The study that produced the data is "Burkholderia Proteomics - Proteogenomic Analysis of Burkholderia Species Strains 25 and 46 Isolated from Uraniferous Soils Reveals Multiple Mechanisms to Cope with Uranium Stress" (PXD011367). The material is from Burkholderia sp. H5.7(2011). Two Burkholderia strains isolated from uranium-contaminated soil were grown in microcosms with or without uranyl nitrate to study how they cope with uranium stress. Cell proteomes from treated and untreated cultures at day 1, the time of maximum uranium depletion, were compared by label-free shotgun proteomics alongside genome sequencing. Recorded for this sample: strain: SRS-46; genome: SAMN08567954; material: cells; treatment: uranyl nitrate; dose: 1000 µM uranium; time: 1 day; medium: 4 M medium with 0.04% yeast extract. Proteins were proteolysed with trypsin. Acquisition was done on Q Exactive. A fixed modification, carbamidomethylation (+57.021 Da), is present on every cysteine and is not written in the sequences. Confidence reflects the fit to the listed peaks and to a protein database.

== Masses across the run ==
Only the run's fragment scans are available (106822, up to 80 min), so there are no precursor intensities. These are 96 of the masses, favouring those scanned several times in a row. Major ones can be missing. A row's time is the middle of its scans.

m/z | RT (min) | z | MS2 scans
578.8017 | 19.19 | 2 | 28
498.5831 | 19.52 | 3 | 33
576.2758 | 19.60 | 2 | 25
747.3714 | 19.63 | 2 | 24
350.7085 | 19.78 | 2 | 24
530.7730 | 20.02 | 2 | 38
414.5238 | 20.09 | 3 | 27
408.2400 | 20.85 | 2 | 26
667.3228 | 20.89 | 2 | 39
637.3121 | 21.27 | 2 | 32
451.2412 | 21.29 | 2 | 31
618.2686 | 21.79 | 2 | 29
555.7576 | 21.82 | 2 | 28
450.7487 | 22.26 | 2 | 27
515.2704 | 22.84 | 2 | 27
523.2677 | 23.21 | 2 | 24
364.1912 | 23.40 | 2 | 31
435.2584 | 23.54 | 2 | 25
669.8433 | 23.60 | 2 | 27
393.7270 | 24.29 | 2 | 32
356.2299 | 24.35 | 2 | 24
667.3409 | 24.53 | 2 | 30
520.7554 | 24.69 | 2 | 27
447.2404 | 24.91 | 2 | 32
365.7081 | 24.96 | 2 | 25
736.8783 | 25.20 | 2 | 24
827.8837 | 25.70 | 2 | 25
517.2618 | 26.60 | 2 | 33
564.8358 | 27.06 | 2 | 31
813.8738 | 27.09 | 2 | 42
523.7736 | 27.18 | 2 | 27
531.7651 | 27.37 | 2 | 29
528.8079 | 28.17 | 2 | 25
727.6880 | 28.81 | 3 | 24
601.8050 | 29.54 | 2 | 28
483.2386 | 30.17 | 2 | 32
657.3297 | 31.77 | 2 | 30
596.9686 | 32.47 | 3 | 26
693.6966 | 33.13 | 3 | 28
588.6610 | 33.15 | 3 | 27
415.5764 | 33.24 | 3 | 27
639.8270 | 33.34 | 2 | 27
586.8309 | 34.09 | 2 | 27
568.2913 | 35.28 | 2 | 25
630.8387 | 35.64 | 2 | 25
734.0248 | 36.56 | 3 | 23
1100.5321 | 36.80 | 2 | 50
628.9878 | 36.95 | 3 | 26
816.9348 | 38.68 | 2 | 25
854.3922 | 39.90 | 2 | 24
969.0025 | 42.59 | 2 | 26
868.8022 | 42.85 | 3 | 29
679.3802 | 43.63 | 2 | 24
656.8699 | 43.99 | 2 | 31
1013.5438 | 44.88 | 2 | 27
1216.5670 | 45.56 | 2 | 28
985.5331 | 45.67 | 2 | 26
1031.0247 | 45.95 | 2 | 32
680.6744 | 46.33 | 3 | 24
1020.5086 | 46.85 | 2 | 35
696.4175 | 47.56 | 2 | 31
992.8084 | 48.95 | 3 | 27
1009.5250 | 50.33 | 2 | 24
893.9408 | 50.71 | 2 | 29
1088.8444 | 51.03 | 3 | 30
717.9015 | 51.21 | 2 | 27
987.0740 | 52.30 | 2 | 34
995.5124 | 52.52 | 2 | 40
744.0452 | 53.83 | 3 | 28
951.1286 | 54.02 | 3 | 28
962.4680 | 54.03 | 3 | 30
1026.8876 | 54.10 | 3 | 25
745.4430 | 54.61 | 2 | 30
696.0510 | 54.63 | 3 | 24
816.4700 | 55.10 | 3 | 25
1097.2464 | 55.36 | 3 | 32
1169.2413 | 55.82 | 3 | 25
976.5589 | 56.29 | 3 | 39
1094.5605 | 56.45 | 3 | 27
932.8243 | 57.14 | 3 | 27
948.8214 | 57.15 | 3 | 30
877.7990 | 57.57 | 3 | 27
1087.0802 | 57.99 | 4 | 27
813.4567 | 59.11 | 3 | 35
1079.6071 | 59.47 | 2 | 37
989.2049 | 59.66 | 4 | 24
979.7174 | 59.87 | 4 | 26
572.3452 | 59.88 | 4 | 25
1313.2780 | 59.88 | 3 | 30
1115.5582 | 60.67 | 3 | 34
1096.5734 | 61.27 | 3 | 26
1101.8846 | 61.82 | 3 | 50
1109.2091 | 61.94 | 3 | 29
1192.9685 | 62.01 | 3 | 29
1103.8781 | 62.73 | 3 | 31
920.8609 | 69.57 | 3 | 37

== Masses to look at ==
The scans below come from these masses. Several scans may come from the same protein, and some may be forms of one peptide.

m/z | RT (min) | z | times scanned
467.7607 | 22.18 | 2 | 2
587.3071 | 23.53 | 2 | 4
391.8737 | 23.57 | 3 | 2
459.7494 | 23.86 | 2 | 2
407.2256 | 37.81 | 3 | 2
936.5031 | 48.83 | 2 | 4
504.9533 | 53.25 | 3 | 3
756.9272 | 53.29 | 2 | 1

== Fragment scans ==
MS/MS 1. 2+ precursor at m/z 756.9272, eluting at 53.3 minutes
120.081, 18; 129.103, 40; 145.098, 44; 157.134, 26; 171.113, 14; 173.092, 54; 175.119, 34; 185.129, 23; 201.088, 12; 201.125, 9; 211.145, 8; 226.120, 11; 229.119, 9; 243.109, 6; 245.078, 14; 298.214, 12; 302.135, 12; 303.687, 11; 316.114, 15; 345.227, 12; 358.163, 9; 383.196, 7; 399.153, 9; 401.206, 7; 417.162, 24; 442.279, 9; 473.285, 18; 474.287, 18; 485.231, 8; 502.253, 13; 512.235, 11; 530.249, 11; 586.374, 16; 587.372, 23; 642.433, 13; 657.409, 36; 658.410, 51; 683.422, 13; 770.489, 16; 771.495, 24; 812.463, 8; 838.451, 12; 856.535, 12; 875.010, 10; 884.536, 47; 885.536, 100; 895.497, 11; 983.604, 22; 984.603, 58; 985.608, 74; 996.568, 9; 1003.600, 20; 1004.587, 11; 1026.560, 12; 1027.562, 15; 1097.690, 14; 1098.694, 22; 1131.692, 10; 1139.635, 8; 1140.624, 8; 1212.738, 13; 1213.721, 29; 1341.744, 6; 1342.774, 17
Peptide: TAEDLVNLAIQAVR, very strong, 99%
Protein: Stress protein (WT26_20685, A0A1B4PWZ1, Burkholderia cepacia)
Peaks accounted for: 145.098 (a_2); 173.092 (b_2); 175.119 (y_1); 298.214 (internal LAI); 302.135 (b_3); 316.114 (internal AED); 345.227 (y_3); 358.163 (internal EDL); 399.153 (b_4-H2O); 417.162 (b_4); 473.285 (y_4); 502.253 (a_5); 512.235 (b_5-H2O); 530.249 (b_5); 586.374 (y_5); 657.409 (y_6); 770.489 (y_7); 884.536 (y_8); 983.604 (y_9)

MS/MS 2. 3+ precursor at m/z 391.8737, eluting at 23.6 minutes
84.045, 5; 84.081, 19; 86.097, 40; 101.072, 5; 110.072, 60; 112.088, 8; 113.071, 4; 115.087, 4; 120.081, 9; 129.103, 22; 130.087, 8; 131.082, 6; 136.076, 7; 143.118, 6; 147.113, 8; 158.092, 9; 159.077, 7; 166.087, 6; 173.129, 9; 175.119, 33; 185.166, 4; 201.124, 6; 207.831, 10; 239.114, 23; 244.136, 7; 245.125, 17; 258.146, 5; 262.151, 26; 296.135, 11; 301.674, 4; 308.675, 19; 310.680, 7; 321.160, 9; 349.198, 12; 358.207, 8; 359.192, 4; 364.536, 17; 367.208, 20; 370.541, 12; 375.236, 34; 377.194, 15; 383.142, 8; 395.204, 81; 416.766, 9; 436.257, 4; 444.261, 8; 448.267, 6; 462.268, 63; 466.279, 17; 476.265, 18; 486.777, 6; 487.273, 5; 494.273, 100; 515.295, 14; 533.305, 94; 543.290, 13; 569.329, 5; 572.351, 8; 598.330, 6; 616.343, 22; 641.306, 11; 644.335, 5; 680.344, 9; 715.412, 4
Peptide: HTGVVM(+15.99)ASLSR, very strong, 99%
Protein: Stress protein (WT26_20685, A0A1B4PWZ1, Burkholderia cepacia)
Peaks accounted for: 86.097 (L/I immonium); 110.072 (H immonium); 112.088 (R-NH3 immonium); 131.082 (internal TG-CO); 158.092 (y_1-NH3); 159.077 (internal TG); 173.129 (internal SL-CO); 175.119 (y_1); 201.124 (internal SL); 239.114 (b_2); 245.125 (y_2-NH3); 258.146 (internal TGV); 262.151 (y_2); 296.135 (b_3); 321.160 (b_6^2); 358.207 (y_3-NH3); 359.192 (internal ASLS); 367.208 (a_4); 370.541 (parent-CH4SO^3); 375.236 (y_3); 377.194 (b_4-H2O); 395.204 (b_4); 444.261 (y_4-H2O); 462.268 (y_4); 466.279 (a_5); 476.265 (b_5-H2O); 494.273 (b_5); 515.295 (y_5-H2O); 533.305 (y_5); 616.343 (y_6-CH4SO); 641.306 (b_6); 680.344 (y_6); 715.412 (y_7-CH4SO)

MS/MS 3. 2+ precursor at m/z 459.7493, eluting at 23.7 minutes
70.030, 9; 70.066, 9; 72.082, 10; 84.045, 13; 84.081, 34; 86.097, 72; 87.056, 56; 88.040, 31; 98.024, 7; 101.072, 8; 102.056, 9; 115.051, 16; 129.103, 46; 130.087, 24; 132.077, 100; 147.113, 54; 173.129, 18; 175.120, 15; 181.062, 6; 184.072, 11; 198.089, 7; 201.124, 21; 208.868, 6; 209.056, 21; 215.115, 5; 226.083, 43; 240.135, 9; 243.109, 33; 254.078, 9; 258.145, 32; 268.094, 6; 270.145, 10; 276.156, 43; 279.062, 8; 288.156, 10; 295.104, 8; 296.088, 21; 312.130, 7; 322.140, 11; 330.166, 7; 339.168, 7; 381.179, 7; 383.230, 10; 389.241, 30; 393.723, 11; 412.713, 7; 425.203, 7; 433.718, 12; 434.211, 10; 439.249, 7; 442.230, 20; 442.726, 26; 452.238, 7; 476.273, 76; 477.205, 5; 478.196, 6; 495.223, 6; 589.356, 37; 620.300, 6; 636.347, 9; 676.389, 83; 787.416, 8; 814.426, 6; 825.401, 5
Peptide: NQSISLEK, very strong, 99%
Protein: Stress protein (WT26_20685, A0A1B4PWZ1, Burkholderia cepacia)
Peaks accounted for: 84.045 (E-H2O immonium); 84.081 (K-NH3 immonium); 86.097 (L/I immonium); 87.056 (a_1); 101.072 (Q immonium); 102.056 (E immonium); 129.103 (y_1-H2O); 130.087 (y_1-NH3); 147.113 (y_1); 173.129 (internal SI-CO); 201.124 (internal SI); 215.115 (a_2); 226.083 (b_2-NH3); 243.109 (b_2); 258.145 (y_2-H2O); 270.145 (internal SIS-H2O); 276.156 (y_2); 288.156 (internal SIS); 312.130 (b_3-H2O); 330.166 (internal SLE); 389.241 (y_3); 393.723 (y_7-H2O^2); 476.273 (y_4); 589.356 (y_5); 676.389 (y_6); 787.416 (y_7-NH3)

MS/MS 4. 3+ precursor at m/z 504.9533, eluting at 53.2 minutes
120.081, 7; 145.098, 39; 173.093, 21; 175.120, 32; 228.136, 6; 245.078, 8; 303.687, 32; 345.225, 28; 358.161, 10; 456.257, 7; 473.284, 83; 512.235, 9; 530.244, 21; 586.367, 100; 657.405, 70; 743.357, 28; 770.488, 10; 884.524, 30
Same neutral mass as scan 1, at another charge and at about the same time. The peaks in common include scan 1's b_5, y_1, y_3, y_4, y_5, y_6, y_7 and y_8.
Peptide: TAEDLVNLAIQAVR, very strong, 99%
Protein: Stress protein (WT26_20685, A0A1B4PWZ1, Burkholderia cepacia)
Peaks accounted for: 145.098 (a_2); 173.093 (b_2); 175.120 (y_1); 228.136 (internal NL); 245.078 (internal ED); 345.225 (y_3); 358.161 (internal EDL); 456.257 (y_4-NH3); 473.284 (y_4); 512.235 (b_5-H2O); 530.244 (b_5); 586.367 (y_5); 657.405 (y_6); 743.357 (b_7); 770.488 (y_7); 884.524 (y_8)

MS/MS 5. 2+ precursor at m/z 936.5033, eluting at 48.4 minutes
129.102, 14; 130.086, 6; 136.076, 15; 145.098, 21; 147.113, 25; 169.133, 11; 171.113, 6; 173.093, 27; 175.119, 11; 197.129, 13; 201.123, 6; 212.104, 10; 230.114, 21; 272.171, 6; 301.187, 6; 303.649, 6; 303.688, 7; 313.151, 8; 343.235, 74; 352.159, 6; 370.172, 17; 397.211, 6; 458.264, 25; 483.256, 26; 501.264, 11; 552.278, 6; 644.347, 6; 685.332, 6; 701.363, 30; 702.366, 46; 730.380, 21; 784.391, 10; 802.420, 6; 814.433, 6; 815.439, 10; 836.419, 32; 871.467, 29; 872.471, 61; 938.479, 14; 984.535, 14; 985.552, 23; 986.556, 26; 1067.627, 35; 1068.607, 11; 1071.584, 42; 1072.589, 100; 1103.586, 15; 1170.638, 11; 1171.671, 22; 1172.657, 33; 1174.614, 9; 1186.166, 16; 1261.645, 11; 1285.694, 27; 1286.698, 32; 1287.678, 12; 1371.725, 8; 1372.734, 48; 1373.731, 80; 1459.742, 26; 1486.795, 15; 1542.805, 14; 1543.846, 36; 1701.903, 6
Peptide: TAGTGLSNVSLGLGWDPVK, very strong, 99%
Protein: Stress protein (WT26_20685, A0A1B4PWZ1, Burkholderia cepacia)
Peaks accounted for: 129.102 (y_1-H2O); 130.086 (y_1-NH3); 145.098 (a_2); 147.113 (y_1); 173.093 (b_2); 212.104 (b_3-H2O); 230.114 (b_3); 313.151 (b_4-H2O); 343.235 (y_3); 370.172 (b_5-H2O); 458.264 (y_4); 483.256 (b_6-H2O); 501.264 (b_6); 644.347 (y_5); 701.363 (y_6); 784.391 (b_9-NH3); 814.433 (y_7); 871.467 (y_8); 1071.584 (y_10); 1170.638 (y_11); 1371.725 (y_13)

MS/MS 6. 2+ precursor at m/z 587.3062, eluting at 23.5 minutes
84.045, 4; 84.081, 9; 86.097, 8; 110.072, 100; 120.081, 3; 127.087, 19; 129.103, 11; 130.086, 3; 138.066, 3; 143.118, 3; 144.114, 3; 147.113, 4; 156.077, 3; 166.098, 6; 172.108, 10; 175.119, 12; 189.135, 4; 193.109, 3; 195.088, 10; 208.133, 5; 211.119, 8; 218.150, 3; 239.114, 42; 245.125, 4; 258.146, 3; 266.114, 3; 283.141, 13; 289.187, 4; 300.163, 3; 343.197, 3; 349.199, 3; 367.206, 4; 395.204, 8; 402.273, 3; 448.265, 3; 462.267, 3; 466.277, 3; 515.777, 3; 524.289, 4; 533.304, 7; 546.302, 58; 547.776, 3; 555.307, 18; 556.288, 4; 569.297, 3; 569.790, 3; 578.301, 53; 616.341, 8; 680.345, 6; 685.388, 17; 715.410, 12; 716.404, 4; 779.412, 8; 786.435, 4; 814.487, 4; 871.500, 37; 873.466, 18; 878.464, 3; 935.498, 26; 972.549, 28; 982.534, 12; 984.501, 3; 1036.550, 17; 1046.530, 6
Same neutral mass as scan 2, at another charge and at about the same time. Shared peaks include that scan's b_2, b_4, y_1, y_4, y_5 and y_6.
Peptide: HTGVVM(+15.99)ASLSR, very strong, 99%
Protein: Stress protein (WT26_20685, A0A1B4PWZ1, Burkholderia cepacia)
Peaks accounted for: 86.097 (L/I immonium); 110.072 (H immonium); 175.119 (y_1); 211.119 (a_2); 239.114 (b_2); 245.125 (y_2-NH3); 258.146 (internal TGV); 395.204 (b_4); 462.267 (y_4); 533.304 (y_5); 555.307 (parent-CH4SO^2); 578.301 (parent-H2O^2); 616.341 (y_6-CH4SO); 680.345 (y_6); 715.410 (y_7-CH4SO); 779.412 (y_7); 871.500 (y_9-CH4SO); 935.498 (y_9); 972.549 (y_10-CH4SO); 1036.550 (y_10)

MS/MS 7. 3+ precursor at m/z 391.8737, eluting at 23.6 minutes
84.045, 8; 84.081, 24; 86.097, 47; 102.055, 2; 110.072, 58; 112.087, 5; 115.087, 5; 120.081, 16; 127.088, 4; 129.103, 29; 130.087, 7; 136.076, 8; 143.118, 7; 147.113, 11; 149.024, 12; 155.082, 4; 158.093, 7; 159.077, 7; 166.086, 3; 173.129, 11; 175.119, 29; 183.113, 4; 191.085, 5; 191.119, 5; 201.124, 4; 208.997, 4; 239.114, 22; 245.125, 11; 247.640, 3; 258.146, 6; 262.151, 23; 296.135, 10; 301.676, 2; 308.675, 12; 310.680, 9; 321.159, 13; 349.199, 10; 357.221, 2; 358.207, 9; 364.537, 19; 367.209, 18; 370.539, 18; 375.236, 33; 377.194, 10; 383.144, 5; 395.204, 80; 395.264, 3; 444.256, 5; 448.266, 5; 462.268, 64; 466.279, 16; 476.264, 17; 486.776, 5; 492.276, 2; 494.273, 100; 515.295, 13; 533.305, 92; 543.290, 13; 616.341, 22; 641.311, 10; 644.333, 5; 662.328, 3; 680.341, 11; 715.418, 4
The same precursor as scan 2 and at about the same time. Shared peaks include that scan's b_6, b_6^2, y_1, y_2, y_3, y_4, y_5 and y_6.
Peptide: HTGVVM(+15.99)ASLSR, very strong, 99%
Protein: Stress protein (WT26_20685, A0A1B4PWZ1, Burkholderia cepacia)
Peaks accounted for: 86.097 (L/I immonium); 110.072 (H immonium); 112.087 (R-NH3 immonium); 158.093 (y_1-NH3); 159.077 (internal TG); 173.129 (internal SL-CO); 175.119 (y_1); 183.113 (internal SL-H2O); 201.124 (internal SL); 239.114 (b_2); 245.125 (y_2-NH3); 247.640 (b_5^2); 258.146 (internal TGV); 262.151 (y_2); 296.135 (b_3); 321.159 (b_6^2); 357.221 (y_3-H2O); 358.207 (y_3-NH3); 367.209 (a_4); 370.539 (parent-CH4SO^3); 375.236 (y_3); 377.194 (b_4-H2O); 395.204 (b_4); 444.256 (y_4-H2O); 462.268 (y_4); 466.279 (a_5); 476.264 (b_5-H2O); 494.273 (b_5); 515.295 (y_5-H2O); 533.305 (y_5); 616.341 (y_6-CH4SO); 641.311 (b_6); 662.328 (y_6-H2O); 680.341 (y_6)

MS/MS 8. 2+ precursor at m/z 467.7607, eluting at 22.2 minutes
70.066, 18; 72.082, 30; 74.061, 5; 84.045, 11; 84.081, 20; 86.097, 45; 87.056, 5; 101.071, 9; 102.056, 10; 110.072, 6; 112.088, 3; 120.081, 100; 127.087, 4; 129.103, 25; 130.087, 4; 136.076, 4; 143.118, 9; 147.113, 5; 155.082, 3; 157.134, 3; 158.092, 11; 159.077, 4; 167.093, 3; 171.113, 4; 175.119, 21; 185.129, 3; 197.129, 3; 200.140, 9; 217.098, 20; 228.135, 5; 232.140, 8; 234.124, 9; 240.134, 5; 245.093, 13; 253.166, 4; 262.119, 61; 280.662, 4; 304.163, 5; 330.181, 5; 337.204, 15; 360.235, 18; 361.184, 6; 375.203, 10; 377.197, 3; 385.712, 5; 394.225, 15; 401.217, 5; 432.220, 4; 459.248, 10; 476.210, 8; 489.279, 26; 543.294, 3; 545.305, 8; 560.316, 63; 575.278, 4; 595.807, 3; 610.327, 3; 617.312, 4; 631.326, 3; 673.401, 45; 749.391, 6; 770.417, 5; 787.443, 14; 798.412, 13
Peptide: FNLAEKGR, very strong, 99%
Protein: Stress protein (WT26_20685, A0A1B4PWZ1, Burkholderia cepacia)
Peaks accounted for: 84.045 (E-H2O immonium); 84.081 (K-NH3 immonium); 86.097 (L/I immonium); 87.056 (N immonium); 102.056 (E immonium); 112.088 (R-NH3 immonium); 120.081 (F immonium); 157.134 (internal LA-CO); 158.092 (y_1-NH3); 175.119 (y_1); 185.129 (internal LA); 200.140 (internal NL-CO); 228.135 (internal NL); 232.140 (y_2); 234.124 (a_2); 245.093 (b_2-NH3); 262.119 (b_2); 280.662 (y_5^2); 337.204 (y_6^2); 360.235 (y_3); 375.203 (b_3); 385.712 (y_7-NH3^2); 394.225 (y_7^2); 459.248 (parent-NH3^2); 489.279 (y_4); 543.294 (y_5-NH3); 560.316 (y_5); 575.278 (b_5); 673.401 (y_6); 770.417 (y_7-NH3); 787.443 (y_7)

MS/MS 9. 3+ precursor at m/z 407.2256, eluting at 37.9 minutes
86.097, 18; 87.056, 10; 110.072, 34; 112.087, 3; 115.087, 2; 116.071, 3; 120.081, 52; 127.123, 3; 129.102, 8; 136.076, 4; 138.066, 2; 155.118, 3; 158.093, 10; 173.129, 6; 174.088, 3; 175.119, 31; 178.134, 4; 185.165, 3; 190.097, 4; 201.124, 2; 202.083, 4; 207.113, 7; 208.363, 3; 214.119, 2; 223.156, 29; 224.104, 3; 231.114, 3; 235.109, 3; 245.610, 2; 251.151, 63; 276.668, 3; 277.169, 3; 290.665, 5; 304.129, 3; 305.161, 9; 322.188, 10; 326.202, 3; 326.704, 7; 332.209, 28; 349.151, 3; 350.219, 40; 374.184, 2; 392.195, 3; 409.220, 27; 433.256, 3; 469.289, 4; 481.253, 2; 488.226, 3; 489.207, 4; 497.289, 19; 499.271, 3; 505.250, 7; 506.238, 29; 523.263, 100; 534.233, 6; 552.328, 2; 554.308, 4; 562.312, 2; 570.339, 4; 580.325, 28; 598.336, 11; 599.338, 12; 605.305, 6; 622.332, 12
Peptide: HLVFTVNSFR, very strong, 99%
Protein: Stress protein (WT26_20685, A0A1B4PWZ1, Burkholderia cepacia)
Peaks accounted for: 86.097 (L/I immonium); 87.056 (N immonium); 110.072 (H immonium); 112.087 (R-NH3 immonium); 120.081 (F immonium); 158.093 (y_1-NH3); 173.129 (internal TV-CO); 174.088 (internal NS-CO); 175.119 (y_1); 201.124 (internal TV); 202.083 (internal NS); 207.113 (internal SF-CO); 214.119 (internal VN); 223.156 (a_2); 235.109 (internal SF); 251.151 (b_2); 290.665 (b_5-H2O^2); 305.161 (y_2-NH3); 322.188 (y_2); 332.209 (b_3-H2O); 349.151 (internal NSF); 350.219 (b_3); 392.195 (y_3-NH3); 409.220 (y_3); 469.289 (a_4); 497.289 (b_4); 505.250 (y_4-H2O); 506.238 (y_4-NH3); 523.263 (y_4); 570.339 (a_5); 580.325 (b_5-H2O); 598.336 (b_5); 605.305 (y_5-NH3); 622.332 (y_5)

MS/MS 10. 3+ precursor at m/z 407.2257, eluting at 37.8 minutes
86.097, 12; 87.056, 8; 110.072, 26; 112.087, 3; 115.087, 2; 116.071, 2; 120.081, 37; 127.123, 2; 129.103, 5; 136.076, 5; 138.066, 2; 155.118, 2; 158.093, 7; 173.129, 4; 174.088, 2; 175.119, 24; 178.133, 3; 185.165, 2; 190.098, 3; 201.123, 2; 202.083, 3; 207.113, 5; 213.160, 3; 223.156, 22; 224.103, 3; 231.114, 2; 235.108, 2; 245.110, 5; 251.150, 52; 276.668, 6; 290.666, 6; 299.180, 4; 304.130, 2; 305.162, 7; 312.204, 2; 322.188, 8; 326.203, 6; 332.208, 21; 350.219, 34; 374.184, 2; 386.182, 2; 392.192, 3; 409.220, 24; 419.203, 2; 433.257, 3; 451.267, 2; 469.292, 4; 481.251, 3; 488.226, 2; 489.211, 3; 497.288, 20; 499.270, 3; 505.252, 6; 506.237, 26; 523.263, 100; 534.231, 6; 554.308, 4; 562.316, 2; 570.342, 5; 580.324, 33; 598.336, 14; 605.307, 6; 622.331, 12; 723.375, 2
Same precursor as scan 9 and at about the same time. Recurring here: scan 9's b_3, b_4, b_5, y_1, y_2, y_3, y_4 and y_5.
Peptide: HLVFTVNSFR, very strong, 99%
Protein: Stress protein (WT26_20685, A0A1B4PWZ1, Burkholderia cepacia)
Peaks accounted for: 86.097 (L/I immonium); 87.056 (N immonium); 110.072 (H immonium); 112.087 (R-NH3 immonium); 120.081 (F immonium); 158.093 (y_1-NH3); 173.129 (internal TV-CO); 174.088 (internal NS-CO); 175.119 (y_1); 185.165 (internal LV-CO); 201.123 (internal TV); 202.083 (internal NS); 207.113 (internal SF-CO); 213.160 (internal LV); 223.156 (a_2); 235.108 (internal SF); 251.150 (b_2); 290.666 (b_5-H2O^2); 305.162 (y_2-NH3); 322.188 (y_2); 332.208 (b_3-H2O); 350.219 (b_3); 392.192 (y_3-NH3); 409.220 (y_3); 469.292 (a_4); 497.288 (b_4); 505.252 (y_4-H2O); 506.237 (y_4-NH3); 523.263 (y_4); 570.342 (a_5); 580.324 (b_5-H2O); 598.336 (b_5); 605.307 (y_5-NH3); 622.331 (y_5); 723.375 (y_6)

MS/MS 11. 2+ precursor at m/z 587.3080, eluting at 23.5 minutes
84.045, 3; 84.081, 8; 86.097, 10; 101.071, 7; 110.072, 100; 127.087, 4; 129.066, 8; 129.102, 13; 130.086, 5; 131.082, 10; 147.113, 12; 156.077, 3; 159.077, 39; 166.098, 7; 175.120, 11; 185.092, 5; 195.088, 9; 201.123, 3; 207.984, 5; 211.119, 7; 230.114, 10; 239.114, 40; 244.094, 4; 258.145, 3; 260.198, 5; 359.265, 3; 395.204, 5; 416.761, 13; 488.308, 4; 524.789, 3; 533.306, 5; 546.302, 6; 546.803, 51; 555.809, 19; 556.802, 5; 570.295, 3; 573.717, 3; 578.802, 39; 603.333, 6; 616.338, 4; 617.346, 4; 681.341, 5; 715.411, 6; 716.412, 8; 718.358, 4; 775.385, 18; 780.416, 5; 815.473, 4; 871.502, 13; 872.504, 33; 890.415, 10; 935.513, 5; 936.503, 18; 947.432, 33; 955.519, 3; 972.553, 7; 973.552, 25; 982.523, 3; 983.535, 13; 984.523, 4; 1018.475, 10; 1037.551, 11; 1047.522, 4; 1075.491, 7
The same neutral mass as scan 2, in a different charge state and at about the same time. Recurring here: that scan's b_2, b_4, y_1 and y_5.
Peptide: HTGVVM(+15.99)ASLSR, strong, 90%
Protein: Stress protein (WT26_20685, A0A1B4PWZ1, Burkholderia cepacia)
Peaks accounted for: 86.097 (L/I immonium); 110.072 (H immonium); 175.120 (y_1); 211.119 (a_2); 239.114 (b_2); 258.145 (internal TGV); 395.204 (b_4); 533.306 (y_5); 616.338 (y_6-CH4SO); 715.411 (y_7-CH4SO); 871.502 (y_9-CH4SO); 972.553 (y_10-CH4SO)

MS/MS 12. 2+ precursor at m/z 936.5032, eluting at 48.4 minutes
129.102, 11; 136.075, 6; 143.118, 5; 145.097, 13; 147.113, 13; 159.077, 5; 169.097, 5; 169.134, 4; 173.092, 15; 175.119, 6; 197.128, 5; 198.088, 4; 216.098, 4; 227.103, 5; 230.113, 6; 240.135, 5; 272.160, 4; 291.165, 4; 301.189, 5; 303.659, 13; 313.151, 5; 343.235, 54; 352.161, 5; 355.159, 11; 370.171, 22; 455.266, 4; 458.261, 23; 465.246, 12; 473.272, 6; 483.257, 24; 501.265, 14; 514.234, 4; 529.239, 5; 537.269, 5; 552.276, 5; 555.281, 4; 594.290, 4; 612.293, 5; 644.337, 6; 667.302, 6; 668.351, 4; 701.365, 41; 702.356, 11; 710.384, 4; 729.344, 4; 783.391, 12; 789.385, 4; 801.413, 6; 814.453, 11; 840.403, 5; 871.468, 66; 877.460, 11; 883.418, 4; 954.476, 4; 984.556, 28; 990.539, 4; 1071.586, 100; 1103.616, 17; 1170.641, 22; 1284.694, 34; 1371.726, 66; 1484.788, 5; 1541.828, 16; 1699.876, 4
The same precursor as scan 5 and at about the same time. The peaks in common include scan 5's y_4, y_5, y_6, y_7, y_8, y_10, y_11 and y_13.
Peptide: TAGTGLSNVSLGLGWDPVK, very strong, 99%
Protein: Stress protein (WT26_20685, A0A1B4PWZ1, Burkholderia cepacia)
Peaks accounted for: 129.102 (y_1-H2O); 145.097 (a_2); 147.113 (y_1); 159.077 (internal GT); 169.134 (internal PV-CO); 173.092 (b_2); 197.128 (internal PV); 198.088 (internal GTG-H2O); 216.098 (internal GTG); 230.113 (b_3); 272.160 (internal TGL); 313.151 (b_4-H2O); 343.235 (y_3); 370.171 (b_5-H2O); 458.261 (y_4); 473.272 (a_6); 483.257 (b_6-H2O); 501.265 (b_6); 644.337 (y_5); 701.365 (y_6); 783.391 (b_9-H2O); 801.413 (b_9); 814.453 (y_7); 871.468 (y_8); 877.460 (y_18-NH3^2); 984.556 (y_9); 1071.586 (y_10); 1170.641 (y_11); 1284.694 (y_12); 1371.726 (y_13); 1484.788 (y_14); 1541.828 (y_15); 1699.876 (y_17)

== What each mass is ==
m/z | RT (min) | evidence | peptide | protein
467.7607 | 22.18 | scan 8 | FNLAEKGR | Stress protein (A0A1B4PWZ1)
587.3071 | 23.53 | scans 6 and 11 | HTGVVM(+15.99)ASLSR | Stress protein (A0A1B4PWZ1)
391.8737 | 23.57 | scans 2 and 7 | HTGVVM(+15.99)ASLSR | Stress protein (A0A1B4PWZ1)
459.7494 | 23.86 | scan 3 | NQSISLEK | Stress protein (A0A1B4PWZ1)
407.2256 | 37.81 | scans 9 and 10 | HLVFTVNSFR | Stress protein (A0A1B4PWZ1)
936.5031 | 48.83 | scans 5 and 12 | TAGTGLSNVSLGLGWDPVK | Stress protein (A0A1B4PWZ1)
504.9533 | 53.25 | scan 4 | TAEDLVNLAIQAVR | Stress protein (A0A1B4PWZ1)
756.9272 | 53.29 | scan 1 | TAEDLVNLAIQAVR | Stress protein (A0A1B4PWZ1)

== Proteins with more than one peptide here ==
- Scans 1, 2, 3, 4, 5, 6, 7, 8, 9, 10, 11 and 12: 6 peptides of Stress protein (WT26_20685, A0A1B4PWZ1, Burkholderia cepacia). These scans cover residues 8-34, 112-121, 147-165 and 183-196 of its 197 residues.